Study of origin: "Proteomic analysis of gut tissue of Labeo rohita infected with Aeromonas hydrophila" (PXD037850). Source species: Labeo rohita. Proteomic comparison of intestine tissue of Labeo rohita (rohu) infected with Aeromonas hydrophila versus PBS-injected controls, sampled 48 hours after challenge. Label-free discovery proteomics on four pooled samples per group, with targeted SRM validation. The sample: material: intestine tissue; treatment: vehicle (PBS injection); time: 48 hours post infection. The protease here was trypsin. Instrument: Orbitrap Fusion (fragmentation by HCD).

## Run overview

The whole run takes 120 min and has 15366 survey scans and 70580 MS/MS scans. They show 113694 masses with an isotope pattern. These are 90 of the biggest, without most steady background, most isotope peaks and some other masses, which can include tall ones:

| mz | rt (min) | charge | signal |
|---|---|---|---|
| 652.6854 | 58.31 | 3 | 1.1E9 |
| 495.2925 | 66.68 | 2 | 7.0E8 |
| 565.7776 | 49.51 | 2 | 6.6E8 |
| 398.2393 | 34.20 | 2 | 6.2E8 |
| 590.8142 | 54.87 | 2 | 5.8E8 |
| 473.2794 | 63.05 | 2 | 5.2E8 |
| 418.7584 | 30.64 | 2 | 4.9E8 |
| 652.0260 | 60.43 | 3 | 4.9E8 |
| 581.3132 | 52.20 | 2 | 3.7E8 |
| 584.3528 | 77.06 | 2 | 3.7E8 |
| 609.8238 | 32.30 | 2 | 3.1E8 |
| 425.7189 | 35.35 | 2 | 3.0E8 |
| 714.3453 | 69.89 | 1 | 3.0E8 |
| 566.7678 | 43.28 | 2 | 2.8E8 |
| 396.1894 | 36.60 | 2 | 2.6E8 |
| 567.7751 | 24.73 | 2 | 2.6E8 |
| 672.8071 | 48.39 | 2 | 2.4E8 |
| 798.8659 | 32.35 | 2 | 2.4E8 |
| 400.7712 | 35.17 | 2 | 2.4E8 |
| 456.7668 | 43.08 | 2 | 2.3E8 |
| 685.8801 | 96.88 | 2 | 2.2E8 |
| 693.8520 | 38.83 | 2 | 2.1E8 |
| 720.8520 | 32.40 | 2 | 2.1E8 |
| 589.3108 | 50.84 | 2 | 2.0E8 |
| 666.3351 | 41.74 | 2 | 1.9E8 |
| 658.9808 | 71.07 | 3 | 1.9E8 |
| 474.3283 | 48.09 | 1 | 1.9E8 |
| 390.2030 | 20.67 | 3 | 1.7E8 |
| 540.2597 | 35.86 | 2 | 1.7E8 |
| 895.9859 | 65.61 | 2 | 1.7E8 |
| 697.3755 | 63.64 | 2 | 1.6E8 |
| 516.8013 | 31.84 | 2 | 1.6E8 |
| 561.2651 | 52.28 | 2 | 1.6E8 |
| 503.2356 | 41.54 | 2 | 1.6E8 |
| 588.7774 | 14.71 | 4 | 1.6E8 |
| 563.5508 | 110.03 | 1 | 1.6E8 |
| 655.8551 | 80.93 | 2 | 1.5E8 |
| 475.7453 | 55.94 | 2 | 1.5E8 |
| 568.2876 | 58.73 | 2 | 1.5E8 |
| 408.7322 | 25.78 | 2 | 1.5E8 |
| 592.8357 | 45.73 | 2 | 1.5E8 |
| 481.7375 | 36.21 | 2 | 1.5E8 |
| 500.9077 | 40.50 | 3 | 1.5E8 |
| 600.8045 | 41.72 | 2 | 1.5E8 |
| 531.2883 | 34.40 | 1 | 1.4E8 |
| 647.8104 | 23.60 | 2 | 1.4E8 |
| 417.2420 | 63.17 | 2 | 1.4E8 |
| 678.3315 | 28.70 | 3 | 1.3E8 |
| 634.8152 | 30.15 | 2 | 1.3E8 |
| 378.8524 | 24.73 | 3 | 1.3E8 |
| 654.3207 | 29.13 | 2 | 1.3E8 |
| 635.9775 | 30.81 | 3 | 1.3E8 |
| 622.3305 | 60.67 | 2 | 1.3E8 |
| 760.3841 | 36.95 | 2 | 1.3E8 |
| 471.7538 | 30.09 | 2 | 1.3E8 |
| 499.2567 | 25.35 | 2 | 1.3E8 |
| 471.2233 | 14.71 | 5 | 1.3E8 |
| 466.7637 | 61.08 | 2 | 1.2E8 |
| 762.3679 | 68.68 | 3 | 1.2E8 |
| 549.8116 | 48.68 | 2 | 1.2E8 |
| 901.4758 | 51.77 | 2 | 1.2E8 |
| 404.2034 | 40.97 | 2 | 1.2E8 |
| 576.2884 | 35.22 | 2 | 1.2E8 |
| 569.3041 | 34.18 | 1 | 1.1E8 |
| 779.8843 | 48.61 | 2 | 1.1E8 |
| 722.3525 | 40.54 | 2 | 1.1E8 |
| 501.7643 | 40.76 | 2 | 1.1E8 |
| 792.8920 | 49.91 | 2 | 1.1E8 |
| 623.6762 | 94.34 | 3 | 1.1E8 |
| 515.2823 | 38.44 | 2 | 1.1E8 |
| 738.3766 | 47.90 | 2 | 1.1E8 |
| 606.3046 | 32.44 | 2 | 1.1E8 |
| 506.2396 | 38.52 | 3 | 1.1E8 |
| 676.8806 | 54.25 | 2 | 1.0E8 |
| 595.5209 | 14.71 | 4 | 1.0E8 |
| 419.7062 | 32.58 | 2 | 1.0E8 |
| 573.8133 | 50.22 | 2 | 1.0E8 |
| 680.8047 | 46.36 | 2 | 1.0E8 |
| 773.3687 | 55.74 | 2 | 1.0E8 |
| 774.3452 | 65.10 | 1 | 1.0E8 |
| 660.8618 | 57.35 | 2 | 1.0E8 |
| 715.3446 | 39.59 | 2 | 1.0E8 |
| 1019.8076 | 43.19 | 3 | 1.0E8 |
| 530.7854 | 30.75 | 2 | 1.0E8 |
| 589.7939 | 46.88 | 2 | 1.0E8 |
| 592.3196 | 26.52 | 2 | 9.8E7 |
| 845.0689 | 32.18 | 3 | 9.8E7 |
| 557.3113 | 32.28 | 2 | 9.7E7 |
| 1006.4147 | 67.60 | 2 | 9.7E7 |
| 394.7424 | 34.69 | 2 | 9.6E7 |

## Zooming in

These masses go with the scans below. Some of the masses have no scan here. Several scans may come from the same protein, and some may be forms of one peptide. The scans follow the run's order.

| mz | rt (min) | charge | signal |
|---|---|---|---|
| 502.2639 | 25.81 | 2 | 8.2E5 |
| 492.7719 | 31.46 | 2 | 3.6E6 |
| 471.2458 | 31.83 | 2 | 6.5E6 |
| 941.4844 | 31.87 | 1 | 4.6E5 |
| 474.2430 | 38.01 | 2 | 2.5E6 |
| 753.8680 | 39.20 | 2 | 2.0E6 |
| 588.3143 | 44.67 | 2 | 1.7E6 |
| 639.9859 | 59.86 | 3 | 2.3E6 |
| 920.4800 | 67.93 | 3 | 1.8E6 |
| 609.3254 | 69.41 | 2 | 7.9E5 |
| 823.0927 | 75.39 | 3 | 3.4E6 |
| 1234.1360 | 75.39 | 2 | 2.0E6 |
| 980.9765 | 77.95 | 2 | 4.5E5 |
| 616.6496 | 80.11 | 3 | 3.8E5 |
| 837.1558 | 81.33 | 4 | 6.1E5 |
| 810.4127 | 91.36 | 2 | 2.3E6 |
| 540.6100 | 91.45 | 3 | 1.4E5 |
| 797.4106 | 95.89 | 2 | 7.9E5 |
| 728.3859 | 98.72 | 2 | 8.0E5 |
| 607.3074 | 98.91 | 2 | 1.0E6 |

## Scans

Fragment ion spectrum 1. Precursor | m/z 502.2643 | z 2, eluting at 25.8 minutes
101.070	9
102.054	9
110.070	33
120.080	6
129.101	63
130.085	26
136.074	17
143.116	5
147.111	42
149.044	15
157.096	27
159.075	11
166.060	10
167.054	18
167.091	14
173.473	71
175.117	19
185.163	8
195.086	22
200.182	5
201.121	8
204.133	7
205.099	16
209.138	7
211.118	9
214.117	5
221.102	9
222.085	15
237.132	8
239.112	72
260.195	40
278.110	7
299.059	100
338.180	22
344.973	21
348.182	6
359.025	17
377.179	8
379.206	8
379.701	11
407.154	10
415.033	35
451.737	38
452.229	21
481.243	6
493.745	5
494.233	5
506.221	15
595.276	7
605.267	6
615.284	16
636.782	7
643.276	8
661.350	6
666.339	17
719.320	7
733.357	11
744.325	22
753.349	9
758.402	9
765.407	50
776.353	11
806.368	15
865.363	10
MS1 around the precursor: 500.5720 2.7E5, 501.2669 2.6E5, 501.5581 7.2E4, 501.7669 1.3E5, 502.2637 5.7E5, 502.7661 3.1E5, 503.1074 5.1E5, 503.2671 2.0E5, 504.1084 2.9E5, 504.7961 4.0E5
Assignments: 147.11: y1 +K, 260.20: y2 +I, 666.34: y5 +NYE, 765.41: y6 +V, 451.74: y7^2 +H, 239.11: b2 +TH, 338.18: b3 +V, 615.28: b5 +NY, 744.33: b6 +E, 129.10: y1-18, 130.09: y1-17, 221.10: b2-18, 211.12: a2, 493.75: precursor-17^2, 377.18: VNY internal, 407.15: NYE internal, 506.22: VNYE internal, 102.05: immonium E, 110.07: immonium H, 136.07: immonium Y
Candidates, best first:
1. THVNYEIK | confident

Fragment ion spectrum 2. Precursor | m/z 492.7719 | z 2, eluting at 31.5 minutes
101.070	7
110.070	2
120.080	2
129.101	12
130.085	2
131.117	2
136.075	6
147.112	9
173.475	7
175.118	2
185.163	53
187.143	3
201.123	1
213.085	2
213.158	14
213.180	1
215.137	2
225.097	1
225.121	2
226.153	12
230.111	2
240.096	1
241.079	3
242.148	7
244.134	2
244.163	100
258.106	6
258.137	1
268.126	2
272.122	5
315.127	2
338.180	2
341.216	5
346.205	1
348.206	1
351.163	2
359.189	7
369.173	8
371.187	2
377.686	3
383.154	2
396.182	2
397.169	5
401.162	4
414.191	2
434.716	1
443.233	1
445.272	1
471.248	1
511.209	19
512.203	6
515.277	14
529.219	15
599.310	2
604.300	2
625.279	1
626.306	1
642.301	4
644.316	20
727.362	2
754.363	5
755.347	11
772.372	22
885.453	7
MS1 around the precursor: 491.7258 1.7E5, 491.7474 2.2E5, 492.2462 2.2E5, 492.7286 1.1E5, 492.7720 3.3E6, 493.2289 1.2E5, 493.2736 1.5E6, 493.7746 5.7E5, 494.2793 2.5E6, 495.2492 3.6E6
Assignments: 147.11: y1 +K, 244.16: y2 +P, 359.19: y3 +D, 515.28: y5 +GV, 644.32: y6 +E, 772.37: y7 +Q, 885.45: y8 +L, 443.23: y8^2, 213.16: b2 +VL, 341.22: b3 +Q, 129.10: y1-18, 130.09: y1-17, 226.15: y2-18, 626.31: y6-18, 754.36: y7-18, 755.35: y7-17, 377.69: y7-18^2, 434.72: y8-17^2, 185.16: a2, 213.09: DP internal, 230.11: QE-28 internal, 240.10: QE-18 internal, 242.15: LQ internal, 258.11: QE internal, 272.12: GVD internal, 315.13: QEG internal, 369.17: GVDP internal, 371.19: LQE internal, 401.16: EGVD internal, 414.19: QEGV internal, 101.07: immonium Q
Candidates, best first:
1. VLQEGVDPK | confident

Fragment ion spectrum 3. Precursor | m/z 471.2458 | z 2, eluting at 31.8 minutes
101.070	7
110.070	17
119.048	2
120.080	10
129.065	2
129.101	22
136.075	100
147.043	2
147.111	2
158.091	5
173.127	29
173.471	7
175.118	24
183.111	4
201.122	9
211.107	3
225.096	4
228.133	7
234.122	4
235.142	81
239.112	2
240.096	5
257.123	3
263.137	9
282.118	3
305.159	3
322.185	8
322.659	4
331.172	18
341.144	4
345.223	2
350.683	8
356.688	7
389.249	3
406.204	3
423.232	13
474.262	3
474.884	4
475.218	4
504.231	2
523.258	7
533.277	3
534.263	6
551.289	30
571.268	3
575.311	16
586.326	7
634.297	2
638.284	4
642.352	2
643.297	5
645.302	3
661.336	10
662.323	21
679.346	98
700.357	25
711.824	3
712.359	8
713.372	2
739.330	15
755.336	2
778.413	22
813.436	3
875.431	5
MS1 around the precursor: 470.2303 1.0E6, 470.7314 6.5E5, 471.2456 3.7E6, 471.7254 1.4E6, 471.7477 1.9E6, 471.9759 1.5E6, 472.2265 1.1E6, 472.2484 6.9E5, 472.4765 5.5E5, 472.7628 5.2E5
Assignments: 175.12: y1 +R, 322.19: y2 +F, 423.23: y3 +T, 551.29: y4 +Q, 679.35: y5 +Q, 778.41: y6 +V, 263.14: b2 +YV, 158.09: y1-17, 305.16: y2-17, 406.20: y3-17, 533.28: y4-18, 534.26: y4-17, 661.34: y5-18, 662.32: y5-17, 331.17: y5-18^2, 235.14: a2, 228.13: VQ internal, 257.12: QQ internal, 101.07: immonium Q, 120.08: immonium F, 136.08: immonium Y
Candidates, best first:
1. YVQQTFR | confident

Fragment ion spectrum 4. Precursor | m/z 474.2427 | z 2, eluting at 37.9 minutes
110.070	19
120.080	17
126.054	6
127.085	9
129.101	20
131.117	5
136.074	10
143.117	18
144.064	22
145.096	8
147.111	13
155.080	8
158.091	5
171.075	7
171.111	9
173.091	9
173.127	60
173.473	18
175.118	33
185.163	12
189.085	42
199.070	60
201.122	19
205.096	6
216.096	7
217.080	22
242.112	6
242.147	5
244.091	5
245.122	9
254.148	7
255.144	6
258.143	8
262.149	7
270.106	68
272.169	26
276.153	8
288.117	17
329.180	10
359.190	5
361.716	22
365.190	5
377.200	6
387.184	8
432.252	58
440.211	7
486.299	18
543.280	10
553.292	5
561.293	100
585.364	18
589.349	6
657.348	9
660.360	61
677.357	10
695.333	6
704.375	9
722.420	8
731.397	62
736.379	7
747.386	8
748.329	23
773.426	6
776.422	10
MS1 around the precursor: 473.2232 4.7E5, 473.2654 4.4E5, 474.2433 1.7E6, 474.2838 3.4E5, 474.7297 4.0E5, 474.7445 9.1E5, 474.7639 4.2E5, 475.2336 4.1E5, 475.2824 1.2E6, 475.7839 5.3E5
Assignments: 175.12: y1 +R, 262.15: y2 +S, 432.25: y4 +GL, 561.29: y5 +E, 660.36: y6 +V, 731.40: y7 +A, 217.08: b2 +DT, 288.12: b3 +A, 387.18: b4 +V, 158.09: y1-17, 245.12: y2-17, 543.28: y5-18, 199.07: b2-18, 270.11: b3-18, 189.09: a2, 359.19: a4, 143.12: AV-28 internal, 145.10: TA-28 internal, 155.08: TA-18 internal, 171.11: AV internal, 173.09: TA internal, 173.13: LS-28 internal, 201.12: LS internal, 258.14: GLS internal
Candidates, best first:
1. DTAVEGLSR | confident

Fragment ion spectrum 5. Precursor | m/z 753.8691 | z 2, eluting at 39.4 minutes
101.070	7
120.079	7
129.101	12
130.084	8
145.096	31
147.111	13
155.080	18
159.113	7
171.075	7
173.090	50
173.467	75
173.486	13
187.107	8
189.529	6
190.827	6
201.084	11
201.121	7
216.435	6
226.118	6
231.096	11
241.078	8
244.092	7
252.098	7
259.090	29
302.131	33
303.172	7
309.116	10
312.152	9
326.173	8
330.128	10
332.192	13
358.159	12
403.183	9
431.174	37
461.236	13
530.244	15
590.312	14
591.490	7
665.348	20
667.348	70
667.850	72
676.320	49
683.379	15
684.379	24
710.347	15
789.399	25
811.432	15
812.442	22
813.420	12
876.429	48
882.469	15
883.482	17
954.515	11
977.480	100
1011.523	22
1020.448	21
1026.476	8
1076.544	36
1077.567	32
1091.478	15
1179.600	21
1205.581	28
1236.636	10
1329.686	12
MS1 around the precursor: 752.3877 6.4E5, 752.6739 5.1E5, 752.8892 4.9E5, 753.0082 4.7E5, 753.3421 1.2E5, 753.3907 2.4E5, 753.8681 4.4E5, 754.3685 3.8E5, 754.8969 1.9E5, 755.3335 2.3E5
Assignments: 147.11: y1 +K, 332.19: y3 +GQ, 461.24: y4 +E, 676.32: y6 +SQ, 789.40: y7 +L, 876.43: y8 +S, 977.48: y9 +T, 1076.54: y10 +V, 1205.58: y11 +E, 173.09: b2 +TA, 302.13: b3 +E, 431.17: b4 +E, 530.24: b5 +V, 129.10: y1-18, 130.08: y1-17, 155.08: b2-18, 145.10: a2, 201.08: AE internal, 201.12: VT internal, 231.10: EE-28 internal, 241.08: EE-18 internal, 259.09: EE internal, 330.13: AEE internal, 358.16: EEV internal, 101.07: immonium Q
Candidates, best first:
1. TAEEVTSLSQEGQK | confident

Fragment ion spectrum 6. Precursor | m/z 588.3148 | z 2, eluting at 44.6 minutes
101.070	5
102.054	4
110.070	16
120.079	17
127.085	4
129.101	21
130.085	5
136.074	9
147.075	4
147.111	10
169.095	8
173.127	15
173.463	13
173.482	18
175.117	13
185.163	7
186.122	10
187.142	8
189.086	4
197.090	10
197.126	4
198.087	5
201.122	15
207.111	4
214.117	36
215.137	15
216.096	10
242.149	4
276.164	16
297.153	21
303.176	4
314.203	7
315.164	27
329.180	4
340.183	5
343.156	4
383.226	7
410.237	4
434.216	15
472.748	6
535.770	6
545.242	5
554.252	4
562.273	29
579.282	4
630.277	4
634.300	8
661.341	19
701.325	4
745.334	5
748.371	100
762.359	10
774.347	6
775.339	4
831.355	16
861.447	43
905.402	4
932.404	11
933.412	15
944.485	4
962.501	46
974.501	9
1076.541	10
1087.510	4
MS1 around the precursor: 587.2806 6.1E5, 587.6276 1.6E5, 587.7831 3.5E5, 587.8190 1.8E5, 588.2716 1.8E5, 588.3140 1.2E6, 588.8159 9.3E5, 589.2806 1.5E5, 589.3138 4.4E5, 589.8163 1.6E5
Assignments: 175.12: y1 +R, 303.18: y2 +Q, 434.22: y3 +M, 562.27: y4 +Q, 661.34: y5 +V, 748.37: y6 +S, 861.45: y7 +L, 962.50: y8 +T, 1076.54: y9 +N, 214.12: b2 +VN, 315.16: b3 +T, 545.24: y4-17, 944.49: y8-18, 472.75: y8-18^2, 197.09: b2-17, 297.15: b3-18, 410.24: b4-18, 186.12: a2, 187.14: TL-28 internal, 197.13: TL-18 internal, 198.09: NT-18 internal, 215.14: TL internal, 216.10: NT internal, 329.18: NTL internal, 101.07: immonium Q
Candidates, best first:
1. VNTLSVQMQR | confident
Probably mixed in: SLLVQAEGTEK (2+, m/z 587.82): 147.11: y1, 201.12: b2, 314.20: b3, 634.30: y6, 762.36: y7, 974.50: y9

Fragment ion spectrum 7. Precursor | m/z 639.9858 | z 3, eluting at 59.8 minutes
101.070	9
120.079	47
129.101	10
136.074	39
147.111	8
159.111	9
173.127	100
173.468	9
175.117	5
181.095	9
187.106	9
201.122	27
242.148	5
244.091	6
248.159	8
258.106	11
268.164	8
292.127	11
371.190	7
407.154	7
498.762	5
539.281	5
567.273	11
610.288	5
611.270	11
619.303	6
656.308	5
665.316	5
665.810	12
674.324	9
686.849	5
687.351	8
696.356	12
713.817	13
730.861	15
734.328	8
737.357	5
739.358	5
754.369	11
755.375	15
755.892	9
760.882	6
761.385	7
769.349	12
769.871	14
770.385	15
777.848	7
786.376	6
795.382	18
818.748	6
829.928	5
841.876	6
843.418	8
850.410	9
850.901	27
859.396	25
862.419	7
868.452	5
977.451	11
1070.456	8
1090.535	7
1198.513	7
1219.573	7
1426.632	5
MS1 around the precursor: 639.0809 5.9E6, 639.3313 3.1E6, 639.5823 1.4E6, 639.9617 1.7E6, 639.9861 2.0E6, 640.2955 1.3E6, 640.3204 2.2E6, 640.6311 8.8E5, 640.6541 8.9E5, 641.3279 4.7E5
Assignments: 175.12: y1 +R, 619.30: y5, 734.33: y6 +D, 862.42: y7 +K, 977.45: y8 +D, 1090.54: y9 +L, 1219.57: y10 +E, 610.29: y10^2, 674.32: y11^2 +Q, 730.86: y12^2 +I, 795.38: y13^2 +E, 201.12: b2 +SL, 665.32: y11-18^2, 665.81: y11-17^2, 786.38: y13-18^2, 850.41: y14-18^2, 850.90: y14-17^2, 173.13: a2, 371.19: LQE internal, 101.07: immonium Q
Candidates, best first:
1. SLQEIQELDKDDESLR | confident
Probably mixed in: SLYQDIQDDTKGDYEK (3+, m/z 639.96): 147.11: y1, 739.36: y6, 1070.46: y9, 1198.51: y10, 1426.63: y12

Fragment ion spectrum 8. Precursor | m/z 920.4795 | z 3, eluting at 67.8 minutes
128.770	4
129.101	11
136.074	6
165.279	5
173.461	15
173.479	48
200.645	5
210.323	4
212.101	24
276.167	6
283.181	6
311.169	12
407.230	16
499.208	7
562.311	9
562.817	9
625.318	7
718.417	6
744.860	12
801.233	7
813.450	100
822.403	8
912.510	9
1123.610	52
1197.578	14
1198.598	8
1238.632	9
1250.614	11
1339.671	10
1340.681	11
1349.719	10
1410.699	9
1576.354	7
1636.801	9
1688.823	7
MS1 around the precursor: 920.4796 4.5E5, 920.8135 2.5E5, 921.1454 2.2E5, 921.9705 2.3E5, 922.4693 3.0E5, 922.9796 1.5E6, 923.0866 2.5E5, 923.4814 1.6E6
Assignments: 276.17: y2 +TR, 813.45: y7, 407.23: y7^2, 912.51: y8 +V, 1123.61: y10 +PN, 562.31: y10^2, 1238.63: y11 +D, 1339.67: y12 +T, 1410.70: y13 +A, 718.42: b6, 625.32: b11^2, 212.10: PN internal, 311.17: PNV internal, 136.07: immonium Y, 562.82: y10^2 13C, 1340.68: y12 13C
Candidates, best first:
1. YKEALLGTC(cam)NVVATDPNVPNVQVTR isolated at M+1 | fairly confident

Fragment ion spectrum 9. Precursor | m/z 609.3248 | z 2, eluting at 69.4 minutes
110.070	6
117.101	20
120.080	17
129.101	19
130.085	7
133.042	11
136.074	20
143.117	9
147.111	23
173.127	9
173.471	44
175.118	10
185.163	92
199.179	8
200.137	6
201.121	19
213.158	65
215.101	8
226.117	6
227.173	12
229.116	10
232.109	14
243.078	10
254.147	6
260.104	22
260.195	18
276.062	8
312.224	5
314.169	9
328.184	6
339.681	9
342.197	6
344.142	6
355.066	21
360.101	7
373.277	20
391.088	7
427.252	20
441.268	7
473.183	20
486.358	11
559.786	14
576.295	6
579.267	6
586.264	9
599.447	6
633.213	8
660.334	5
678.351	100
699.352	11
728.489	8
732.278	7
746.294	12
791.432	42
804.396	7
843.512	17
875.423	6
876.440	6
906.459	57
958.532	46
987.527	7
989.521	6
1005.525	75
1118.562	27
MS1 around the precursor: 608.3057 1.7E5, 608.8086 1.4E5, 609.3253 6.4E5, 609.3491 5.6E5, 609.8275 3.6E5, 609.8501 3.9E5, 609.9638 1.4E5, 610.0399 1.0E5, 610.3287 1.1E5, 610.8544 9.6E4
Assignments: 147.11: y1 +K, 260.20: y2 +I, 373.28: y3 +L, 486.36: y4 +I, 599.45: y5 +L, 728.49: y6 +E, 843.51: y7 +D, 958.53: y8 +D, 1118.56: y9 +C(cam), 559.79: y9^2, 260.10: b2 +VC(cam), 732.28: b6, 129.10: y1-18, 130.09: y1-17, 232.11: a2, 360.10: DDE internal, 391.09: C(cam)DD internal, 473.18: DDEL internal, 133.04: immonium C(cam)
Candidates, best first:
1. VC(cam)DDELILIK | confident
Probably mixed in: LVVDLPTYAAR (2+, m/z 609.35): 175.12: y1, 213.16: b2, 312.22: b3, 427.25: b4, 678.35: y6, 791.43: y7, 906.46: y8, 1005.53: y9

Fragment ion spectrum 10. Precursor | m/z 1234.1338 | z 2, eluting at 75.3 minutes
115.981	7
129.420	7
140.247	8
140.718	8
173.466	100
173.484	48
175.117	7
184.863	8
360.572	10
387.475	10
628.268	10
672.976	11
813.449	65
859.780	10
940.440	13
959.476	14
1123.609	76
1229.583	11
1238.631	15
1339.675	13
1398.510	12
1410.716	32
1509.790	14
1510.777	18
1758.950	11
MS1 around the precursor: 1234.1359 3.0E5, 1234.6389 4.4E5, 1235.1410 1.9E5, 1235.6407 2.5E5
Assignments: 175.12: y1 +R, 813.45: y7, 1123.61: y10 +PNV, 1238.63: y11 +D, 1339.68: y12 +T, 1410.72: y13 +A, 1509.79: y14 +V, 940.44: b9-18
Candidates, best first:
1. EALLGTC(cam)NVVATDPNVPNVQVTR | fairly confident

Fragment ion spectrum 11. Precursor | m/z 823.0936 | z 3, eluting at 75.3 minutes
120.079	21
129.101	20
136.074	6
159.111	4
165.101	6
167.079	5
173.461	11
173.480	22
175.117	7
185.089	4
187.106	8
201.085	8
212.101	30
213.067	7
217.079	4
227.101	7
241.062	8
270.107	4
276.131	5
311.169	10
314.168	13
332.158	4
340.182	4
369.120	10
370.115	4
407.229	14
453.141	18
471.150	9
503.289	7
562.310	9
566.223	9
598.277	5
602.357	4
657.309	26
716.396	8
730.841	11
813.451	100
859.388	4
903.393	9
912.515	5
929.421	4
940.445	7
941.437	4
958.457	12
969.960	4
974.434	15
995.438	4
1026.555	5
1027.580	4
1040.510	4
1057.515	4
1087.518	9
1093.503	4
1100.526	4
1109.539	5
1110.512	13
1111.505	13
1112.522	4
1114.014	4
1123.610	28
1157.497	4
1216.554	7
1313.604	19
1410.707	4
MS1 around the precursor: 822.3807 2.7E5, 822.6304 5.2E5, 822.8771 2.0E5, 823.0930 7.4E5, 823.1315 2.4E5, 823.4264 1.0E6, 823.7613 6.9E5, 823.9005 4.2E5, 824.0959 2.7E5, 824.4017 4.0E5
Same neutral mass as scan 10, at another charge and at about the same time. The peaks in common include scan 10's y1, y7, y10 and y13.
Assignments: 175.12: y1 +R, 503.29: y4 +QVT, 602.36: y5 +V, 716.40: y6 +N, 813.45: y7 +P, 407.23: y7^2, 912.52: y8 +V, 1026.56: y9 +N, 1123.61: y10 +P, 562.31: y10^2, 1410.71: y13 +ATD, 201.09: b2 +EA, 314.17: b3 +L, 859.39: b8, 958.46: b9 +V, 1057.52: b10 +V, 940.45: b9-18, 941.44: b9-17, 311.17: PNV internal
Candidates, best first:
1. EALLGTC(cam)NVVATDPNVPNVQVTR | confident

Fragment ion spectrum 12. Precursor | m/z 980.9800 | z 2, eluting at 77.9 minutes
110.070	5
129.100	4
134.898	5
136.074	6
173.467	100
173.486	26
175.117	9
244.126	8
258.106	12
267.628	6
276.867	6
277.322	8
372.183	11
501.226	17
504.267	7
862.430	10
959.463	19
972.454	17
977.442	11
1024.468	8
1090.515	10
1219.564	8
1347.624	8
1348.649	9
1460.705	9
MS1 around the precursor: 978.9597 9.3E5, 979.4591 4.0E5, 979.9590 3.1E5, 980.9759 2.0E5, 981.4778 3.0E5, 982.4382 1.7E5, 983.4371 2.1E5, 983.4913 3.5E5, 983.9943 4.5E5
Against scan 7, the neutral mass is about 43.01 Da heavier. Shared peaks include that scan's y1, y8, y9 and y10. Moved by the same mass: that scan's b2 to 244.13.
Assignments: 175.12: y1 +R, 504.27: y4 +ESL, 977.44: y8, 1090.52: y9 +L, 1219.56: y10 +E, 1347.62: y11 +Q, 1460.71: y12 +I, 244.13: b2 +(carb)-SL, 372.18: b3 +Q, 501.23: b4 +E, 972.45: precursor-17^2
Candidates, best first:
1. (carb)-SLQEIQELDKDDESLR | fairly confident

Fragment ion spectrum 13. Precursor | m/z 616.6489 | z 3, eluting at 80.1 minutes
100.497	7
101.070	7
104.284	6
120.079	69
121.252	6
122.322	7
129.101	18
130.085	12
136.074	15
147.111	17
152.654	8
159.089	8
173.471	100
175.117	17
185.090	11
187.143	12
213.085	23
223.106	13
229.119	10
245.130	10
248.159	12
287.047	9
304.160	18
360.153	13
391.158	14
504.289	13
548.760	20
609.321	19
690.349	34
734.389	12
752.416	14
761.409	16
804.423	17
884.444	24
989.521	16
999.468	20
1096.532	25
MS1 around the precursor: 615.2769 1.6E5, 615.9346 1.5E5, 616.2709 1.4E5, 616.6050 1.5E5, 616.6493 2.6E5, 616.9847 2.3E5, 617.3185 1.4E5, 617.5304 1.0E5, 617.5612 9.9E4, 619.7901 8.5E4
Assignments: 147.11: y1 +K, 248.16: y2 +T, 609.32: y5 +DFV, 884.44: y7 +FQ, 999.47: y8 +D, 1096.53: y9 +P, 548.76: y9^2, 504.29: b5, 129.10: y1-18, 130.09: y1-17, 734.39: b7-18, 360.15: PDF internal, 391.16: DFQ internal, 101.07: immonium Q, 120.08: immonium F
Candidates, best first:
1. LPHGVFTPDFQDFVTK | fairly confident

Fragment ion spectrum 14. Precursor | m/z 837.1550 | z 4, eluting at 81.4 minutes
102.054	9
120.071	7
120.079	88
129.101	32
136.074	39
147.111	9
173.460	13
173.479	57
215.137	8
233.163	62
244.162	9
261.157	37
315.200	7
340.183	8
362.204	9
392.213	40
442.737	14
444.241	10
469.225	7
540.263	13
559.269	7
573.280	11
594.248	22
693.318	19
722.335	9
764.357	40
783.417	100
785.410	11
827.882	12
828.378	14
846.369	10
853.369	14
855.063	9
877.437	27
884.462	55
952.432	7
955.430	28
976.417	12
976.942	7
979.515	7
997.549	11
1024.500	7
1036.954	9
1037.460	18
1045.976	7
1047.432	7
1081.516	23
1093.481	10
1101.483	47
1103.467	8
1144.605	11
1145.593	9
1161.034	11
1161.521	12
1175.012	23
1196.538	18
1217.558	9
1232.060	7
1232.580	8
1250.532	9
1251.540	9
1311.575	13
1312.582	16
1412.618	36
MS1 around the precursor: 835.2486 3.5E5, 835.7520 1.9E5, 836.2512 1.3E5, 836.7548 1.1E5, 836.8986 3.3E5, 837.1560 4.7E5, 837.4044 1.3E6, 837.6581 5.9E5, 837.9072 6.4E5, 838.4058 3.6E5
Assignments: 147.11: y1 +K, 244.16: y2 +P, 315.20: y3 +A, 573.28: y5 +EE, 783.42: y7 +PL, 392.21: y7^2, 884.46: y8 +T, 442.74: y8^2, 997.55: y9 +L, 1144.61: y10 +F, 444.24: b4, 559.27: b5 +D, 722.34: b6 +Y, 853.37: b7 +M, 952.43: b8 +V, 955.43: b17^2, 1036.95: b18^2 +Y, 1101.48: b19^2 +E, 1175.01: b20^2 +F, 855.06: b22^3 +LT, 129.10: y1-18, 340.18: b3-17, 215.14: LT internal, 233.16: FL-28 internal, 261.16: FL internal, 362.20: FLT internal, 469.23: PLEE internal, 540.26: PLEEA internal, 102.05: immonium E, 120.08: immonium F, 136.07: immonium Y, 1037.46: b18^2 13C
Candidates, best first:
1. IDKSDYMVGSYGPRPNEYEFLTPLEEAPK | confident

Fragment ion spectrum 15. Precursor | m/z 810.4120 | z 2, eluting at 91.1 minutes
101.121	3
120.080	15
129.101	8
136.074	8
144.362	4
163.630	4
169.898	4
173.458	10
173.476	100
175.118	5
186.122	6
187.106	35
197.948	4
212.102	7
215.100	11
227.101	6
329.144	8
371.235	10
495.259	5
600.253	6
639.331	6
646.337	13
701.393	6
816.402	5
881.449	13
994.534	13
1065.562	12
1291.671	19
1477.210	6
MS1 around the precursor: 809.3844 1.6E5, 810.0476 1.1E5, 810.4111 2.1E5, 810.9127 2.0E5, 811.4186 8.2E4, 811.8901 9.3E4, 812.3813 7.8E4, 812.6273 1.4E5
Assignments: 639.33: y5, 881.45: y7 +EI, 994.53: y8 +L, 1065.56: y9 +A, 1291.67: y11 +PE, 646.34: y11^2, 215.10: b2 +DV, 329.14: b3 +N, 129.10: y1-18, 187.11: a2, 136.07: immonium Y
Candidates, best first:
1. DVNPEALEILESYK | fairly confident

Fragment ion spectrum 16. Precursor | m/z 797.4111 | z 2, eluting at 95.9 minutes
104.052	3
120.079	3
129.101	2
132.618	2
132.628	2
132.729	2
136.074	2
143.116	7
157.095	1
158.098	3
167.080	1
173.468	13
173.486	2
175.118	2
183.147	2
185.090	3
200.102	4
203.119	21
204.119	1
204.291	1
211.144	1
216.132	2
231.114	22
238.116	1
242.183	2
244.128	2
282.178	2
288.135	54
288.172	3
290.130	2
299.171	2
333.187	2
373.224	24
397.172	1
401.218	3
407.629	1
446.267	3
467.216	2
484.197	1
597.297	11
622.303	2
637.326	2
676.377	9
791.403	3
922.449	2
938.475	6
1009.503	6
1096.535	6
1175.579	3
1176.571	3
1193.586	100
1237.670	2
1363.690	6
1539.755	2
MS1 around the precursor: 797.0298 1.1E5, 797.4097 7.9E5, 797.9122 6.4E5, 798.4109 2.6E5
Assignments: 175.12: y1 +R, 333.19: y3 +TG, 446.27: y4 +L, 676.38: y6 +MV, 791.40: y7 +D, 938.48: y8 +F, 1009.50: y9 +A, 1096.54: y10 +S, 1193.59: y11 +P, 597.30: y11^2, 1363.69: y13 +GI, 231.11: b2 +MV, 288.14: b3 +G, 401.22: b4 +I, 1175.58: y11-18, 1176.57: y11-17, 203.12: a2, 373.22: a4, 129.10: VG-28 internal, 157.10: VG internal, 167.08: PS-18 internal, 183.15: IP-28 internal, 185.09: PS internal, 211.14: IP internal, 104.05: immonium M, 120.08: immonium F
Candidates, best first:
1. MVGIPSAFDMVLTGR | confident

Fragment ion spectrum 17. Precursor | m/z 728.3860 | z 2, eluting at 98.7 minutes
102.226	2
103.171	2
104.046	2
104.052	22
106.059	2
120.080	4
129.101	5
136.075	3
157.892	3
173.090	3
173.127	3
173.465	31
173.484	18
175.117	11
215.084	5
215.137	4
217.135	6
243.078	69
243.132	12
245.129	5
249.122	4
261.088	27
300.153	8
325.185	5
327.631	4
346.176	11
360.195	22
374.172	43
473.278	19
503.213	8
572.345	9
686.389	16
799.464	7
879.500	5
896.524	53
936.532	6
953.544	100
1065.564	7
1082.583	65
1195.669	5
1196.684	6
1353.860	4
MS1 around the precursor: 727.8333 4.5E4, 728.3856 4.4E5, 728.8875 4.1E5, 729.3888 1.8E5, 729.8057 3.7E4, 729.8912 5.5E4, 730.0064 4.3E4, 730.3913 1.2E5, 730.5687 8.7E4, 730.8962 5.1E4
Assignments: 175.12: y1 +R, 360.20: y3 +GQ, 473.28: y4 +L, 572.35: y5 +V, 686.39: y6 +N, 799.46: y7 +L, 896.52: y8 +P, 953.54: y9 +G, 1082.58: y10 +E, 1195.67: y11 +L, 261.09: b2 +(ac)-SM, 374.17: b3 +L, 503.21: b4 +E, 879.50: y8-17, 1065.56: y10-17, 243.08: b2-18, 346.18: a3, 215.14: LE-28 internal, 217.14: ML-28 internal, 243.13: LE internal, 245.13: ML internal, 300.15: LEG internal, 325.19: PLN internal, 104.05: immonium M
Candidates, best first:
1. (ac)-SMLEGPLNVLGQR | confident

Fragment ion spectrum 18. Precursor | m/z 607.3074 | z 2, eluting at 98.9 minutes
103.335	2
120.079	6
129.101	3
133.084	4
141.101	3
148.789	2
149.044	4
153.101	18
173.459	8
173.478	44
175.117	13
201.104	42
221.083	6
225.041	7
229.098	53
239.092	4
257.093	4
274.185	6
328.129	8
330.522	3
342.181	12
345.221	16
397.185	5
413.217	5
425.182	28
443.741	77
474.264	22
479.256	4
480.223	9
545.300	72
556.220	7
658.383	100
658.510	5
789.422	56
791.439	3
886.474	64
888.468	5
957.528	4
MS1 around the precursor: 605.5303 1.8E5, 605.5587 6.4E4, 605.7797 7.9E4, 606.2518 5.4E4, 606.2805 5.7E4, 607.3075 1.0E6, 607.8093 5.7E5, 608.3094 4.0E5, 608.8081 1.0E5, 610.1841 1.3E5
Assignments: 175.12: y1 +R, 274.19: y2 +V, 345.22: y3 +A, 474.26: y4 +E, 545.30: y5 +A, 658.38: y6 +L, 789.42: y7 +M, 886.47: y8 +P, 443.74: y8^2, 479.26: y9^2 +A, 257.09: b2 +C(pyrocam)L, 328.13: b3 +A, 425.18: b4 +P, 556.22: b5 +M, 229.10: a2, 397.19: a4, 342.18: PML internal, 413.22: LAPM internal
Candidates, best first:
1. C(pyrocam)LAPMLAEAVR | leaning

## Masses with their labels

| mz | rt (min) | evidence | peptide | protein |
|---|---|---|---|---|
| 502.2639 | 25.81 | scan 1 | THVNYEIK | Trifunctional enzyme subunit alpha, mitochondrial (A0A498LIF2) |
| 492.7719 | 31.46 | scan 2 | VLQEGVDPK | Trifunctional enzyme subunit alpha, mitochondrial (A0A498LIF2) |
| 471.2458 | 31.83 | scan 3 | YVQQTFR | Rho GDP-dissociation inhibitor 1 (A0A498LI33) |
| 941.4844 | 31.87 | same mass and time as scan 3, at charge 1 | YVQQTFR | Rho GDP-dissociation inhibitor 1 (A0A498LI33) |
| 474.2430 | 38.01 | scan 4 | DTAVEGLSR | Trifunctional enzyme subunit alpha, mitochondrial (A0A498LIF2) |
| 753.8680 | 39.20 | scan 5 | TAEEVTSLSQEGQK | Trifunctional enzyme subunit alpha, mitochondrial (A0A498LIF2) |
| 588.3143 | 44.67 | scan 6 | VNTLSVQMQR | Trifunctional enzyme subunit alpha, mitochondrial (A0A498LIF2) |
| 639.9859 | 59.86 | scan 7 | SLQEIQELDKDDESLR | Rho GDP-dissociation inhibitor 1 (A0A498LI33) |
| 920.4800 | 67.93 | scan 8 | YKEALLGTC(cam)NVVATDPNVPNVQVTR isolated at M+1 | Rho GDP-dissociation inhibitor 1 (A0A498LI33) |
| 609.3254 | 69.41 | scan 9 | VC(cam)DDELILIK | T-complex protein 1 subunit alpha (A0ABQ8LHY2) |
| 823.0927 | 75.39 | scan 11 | EALLGTC(cam)NVVATDPNVPNVQVTR | Rho GDP-dissociation inhibitor 1 (A0A498LI33) |
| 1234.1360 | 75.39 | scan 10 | EALLGTC(cam)NVVATDPNVPNVQVTR | Rho GDP-dissociation inhibitor 1 (A0A498LI33) |
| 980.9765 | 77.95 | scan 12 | (carb)-SLQEIQELDKDDESLR | Rho GDP-dissociation inhibitor 1 (A0A498LI33) |
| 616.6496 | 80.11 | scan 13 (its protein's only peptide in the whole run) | LPHGVFTPDFQDFVTK | Dual specificity mitogen-activated protein kinase kinase 2 (A0A498NNG8) (rests on one peptide) |
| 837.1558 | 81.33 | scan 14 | IDKSDYMVGSYGPRPNEYEFLTPLEEAPK | Rho GDP-dissociation inhibitor 1 (A0A498LI33) |
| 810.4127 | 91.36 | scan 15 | DVNPEALEILESYK | Trifunctional enzyme subunit alpha, mitochondrial (A0A498LIF2) |
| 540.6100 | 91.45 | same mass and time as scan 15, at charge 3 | DVNPEALEILESYK | Trifunctional enzyme subunit alpha, mitochondrial (A0A498LIF2) |
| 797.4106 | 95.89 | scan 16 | MVGIPSAFDMVLTGR | Trifunctional enzyme subunit alpha, mitochondrial (A0A498LIF2) |
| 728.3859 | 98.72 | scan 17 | (ac)-SMLEGPLNVLGQR | T-complex protein 1 subunit alpha (A0ABQ8LHY2) |
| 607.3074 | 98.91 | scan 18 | C(pyrocam)LAPMLAEAVR (uncertain) | Trifunctional enzyme subunit alpha, mitochondrial (A0A498LIF2), if the peptide is right |

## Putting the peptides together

- Scans 1, 2, 4, 5, 6, 15 and 16: 7 peptides of Trifunctional enzyme subunit alpha, mitochondrial (ROHU_012048, A0A498LIF2). These scans cover residues 466-473, 488-497, 539-552, 618-632, 818-826, 988-996 and 1074-1087 of its 1190 residues. Scan 18 may belong here too.
- Scans 3, 7, 8, 10, 11, 12 and 14: 5 peptides of Rho GDP-dissociation inhibitor 1 (ROHU_012273, A0A498LI33). These scans cover residues 52-67, 69-93, 176-182 and 187-215 of its 252 residues.
- Scans 9 and 17: 2 peptides of T-complex protein 1 subunit alpha (H4Q32_016116, A0ABQ8LHY2). These scans cover residues 2-14 and 362-371 of its 561 residues.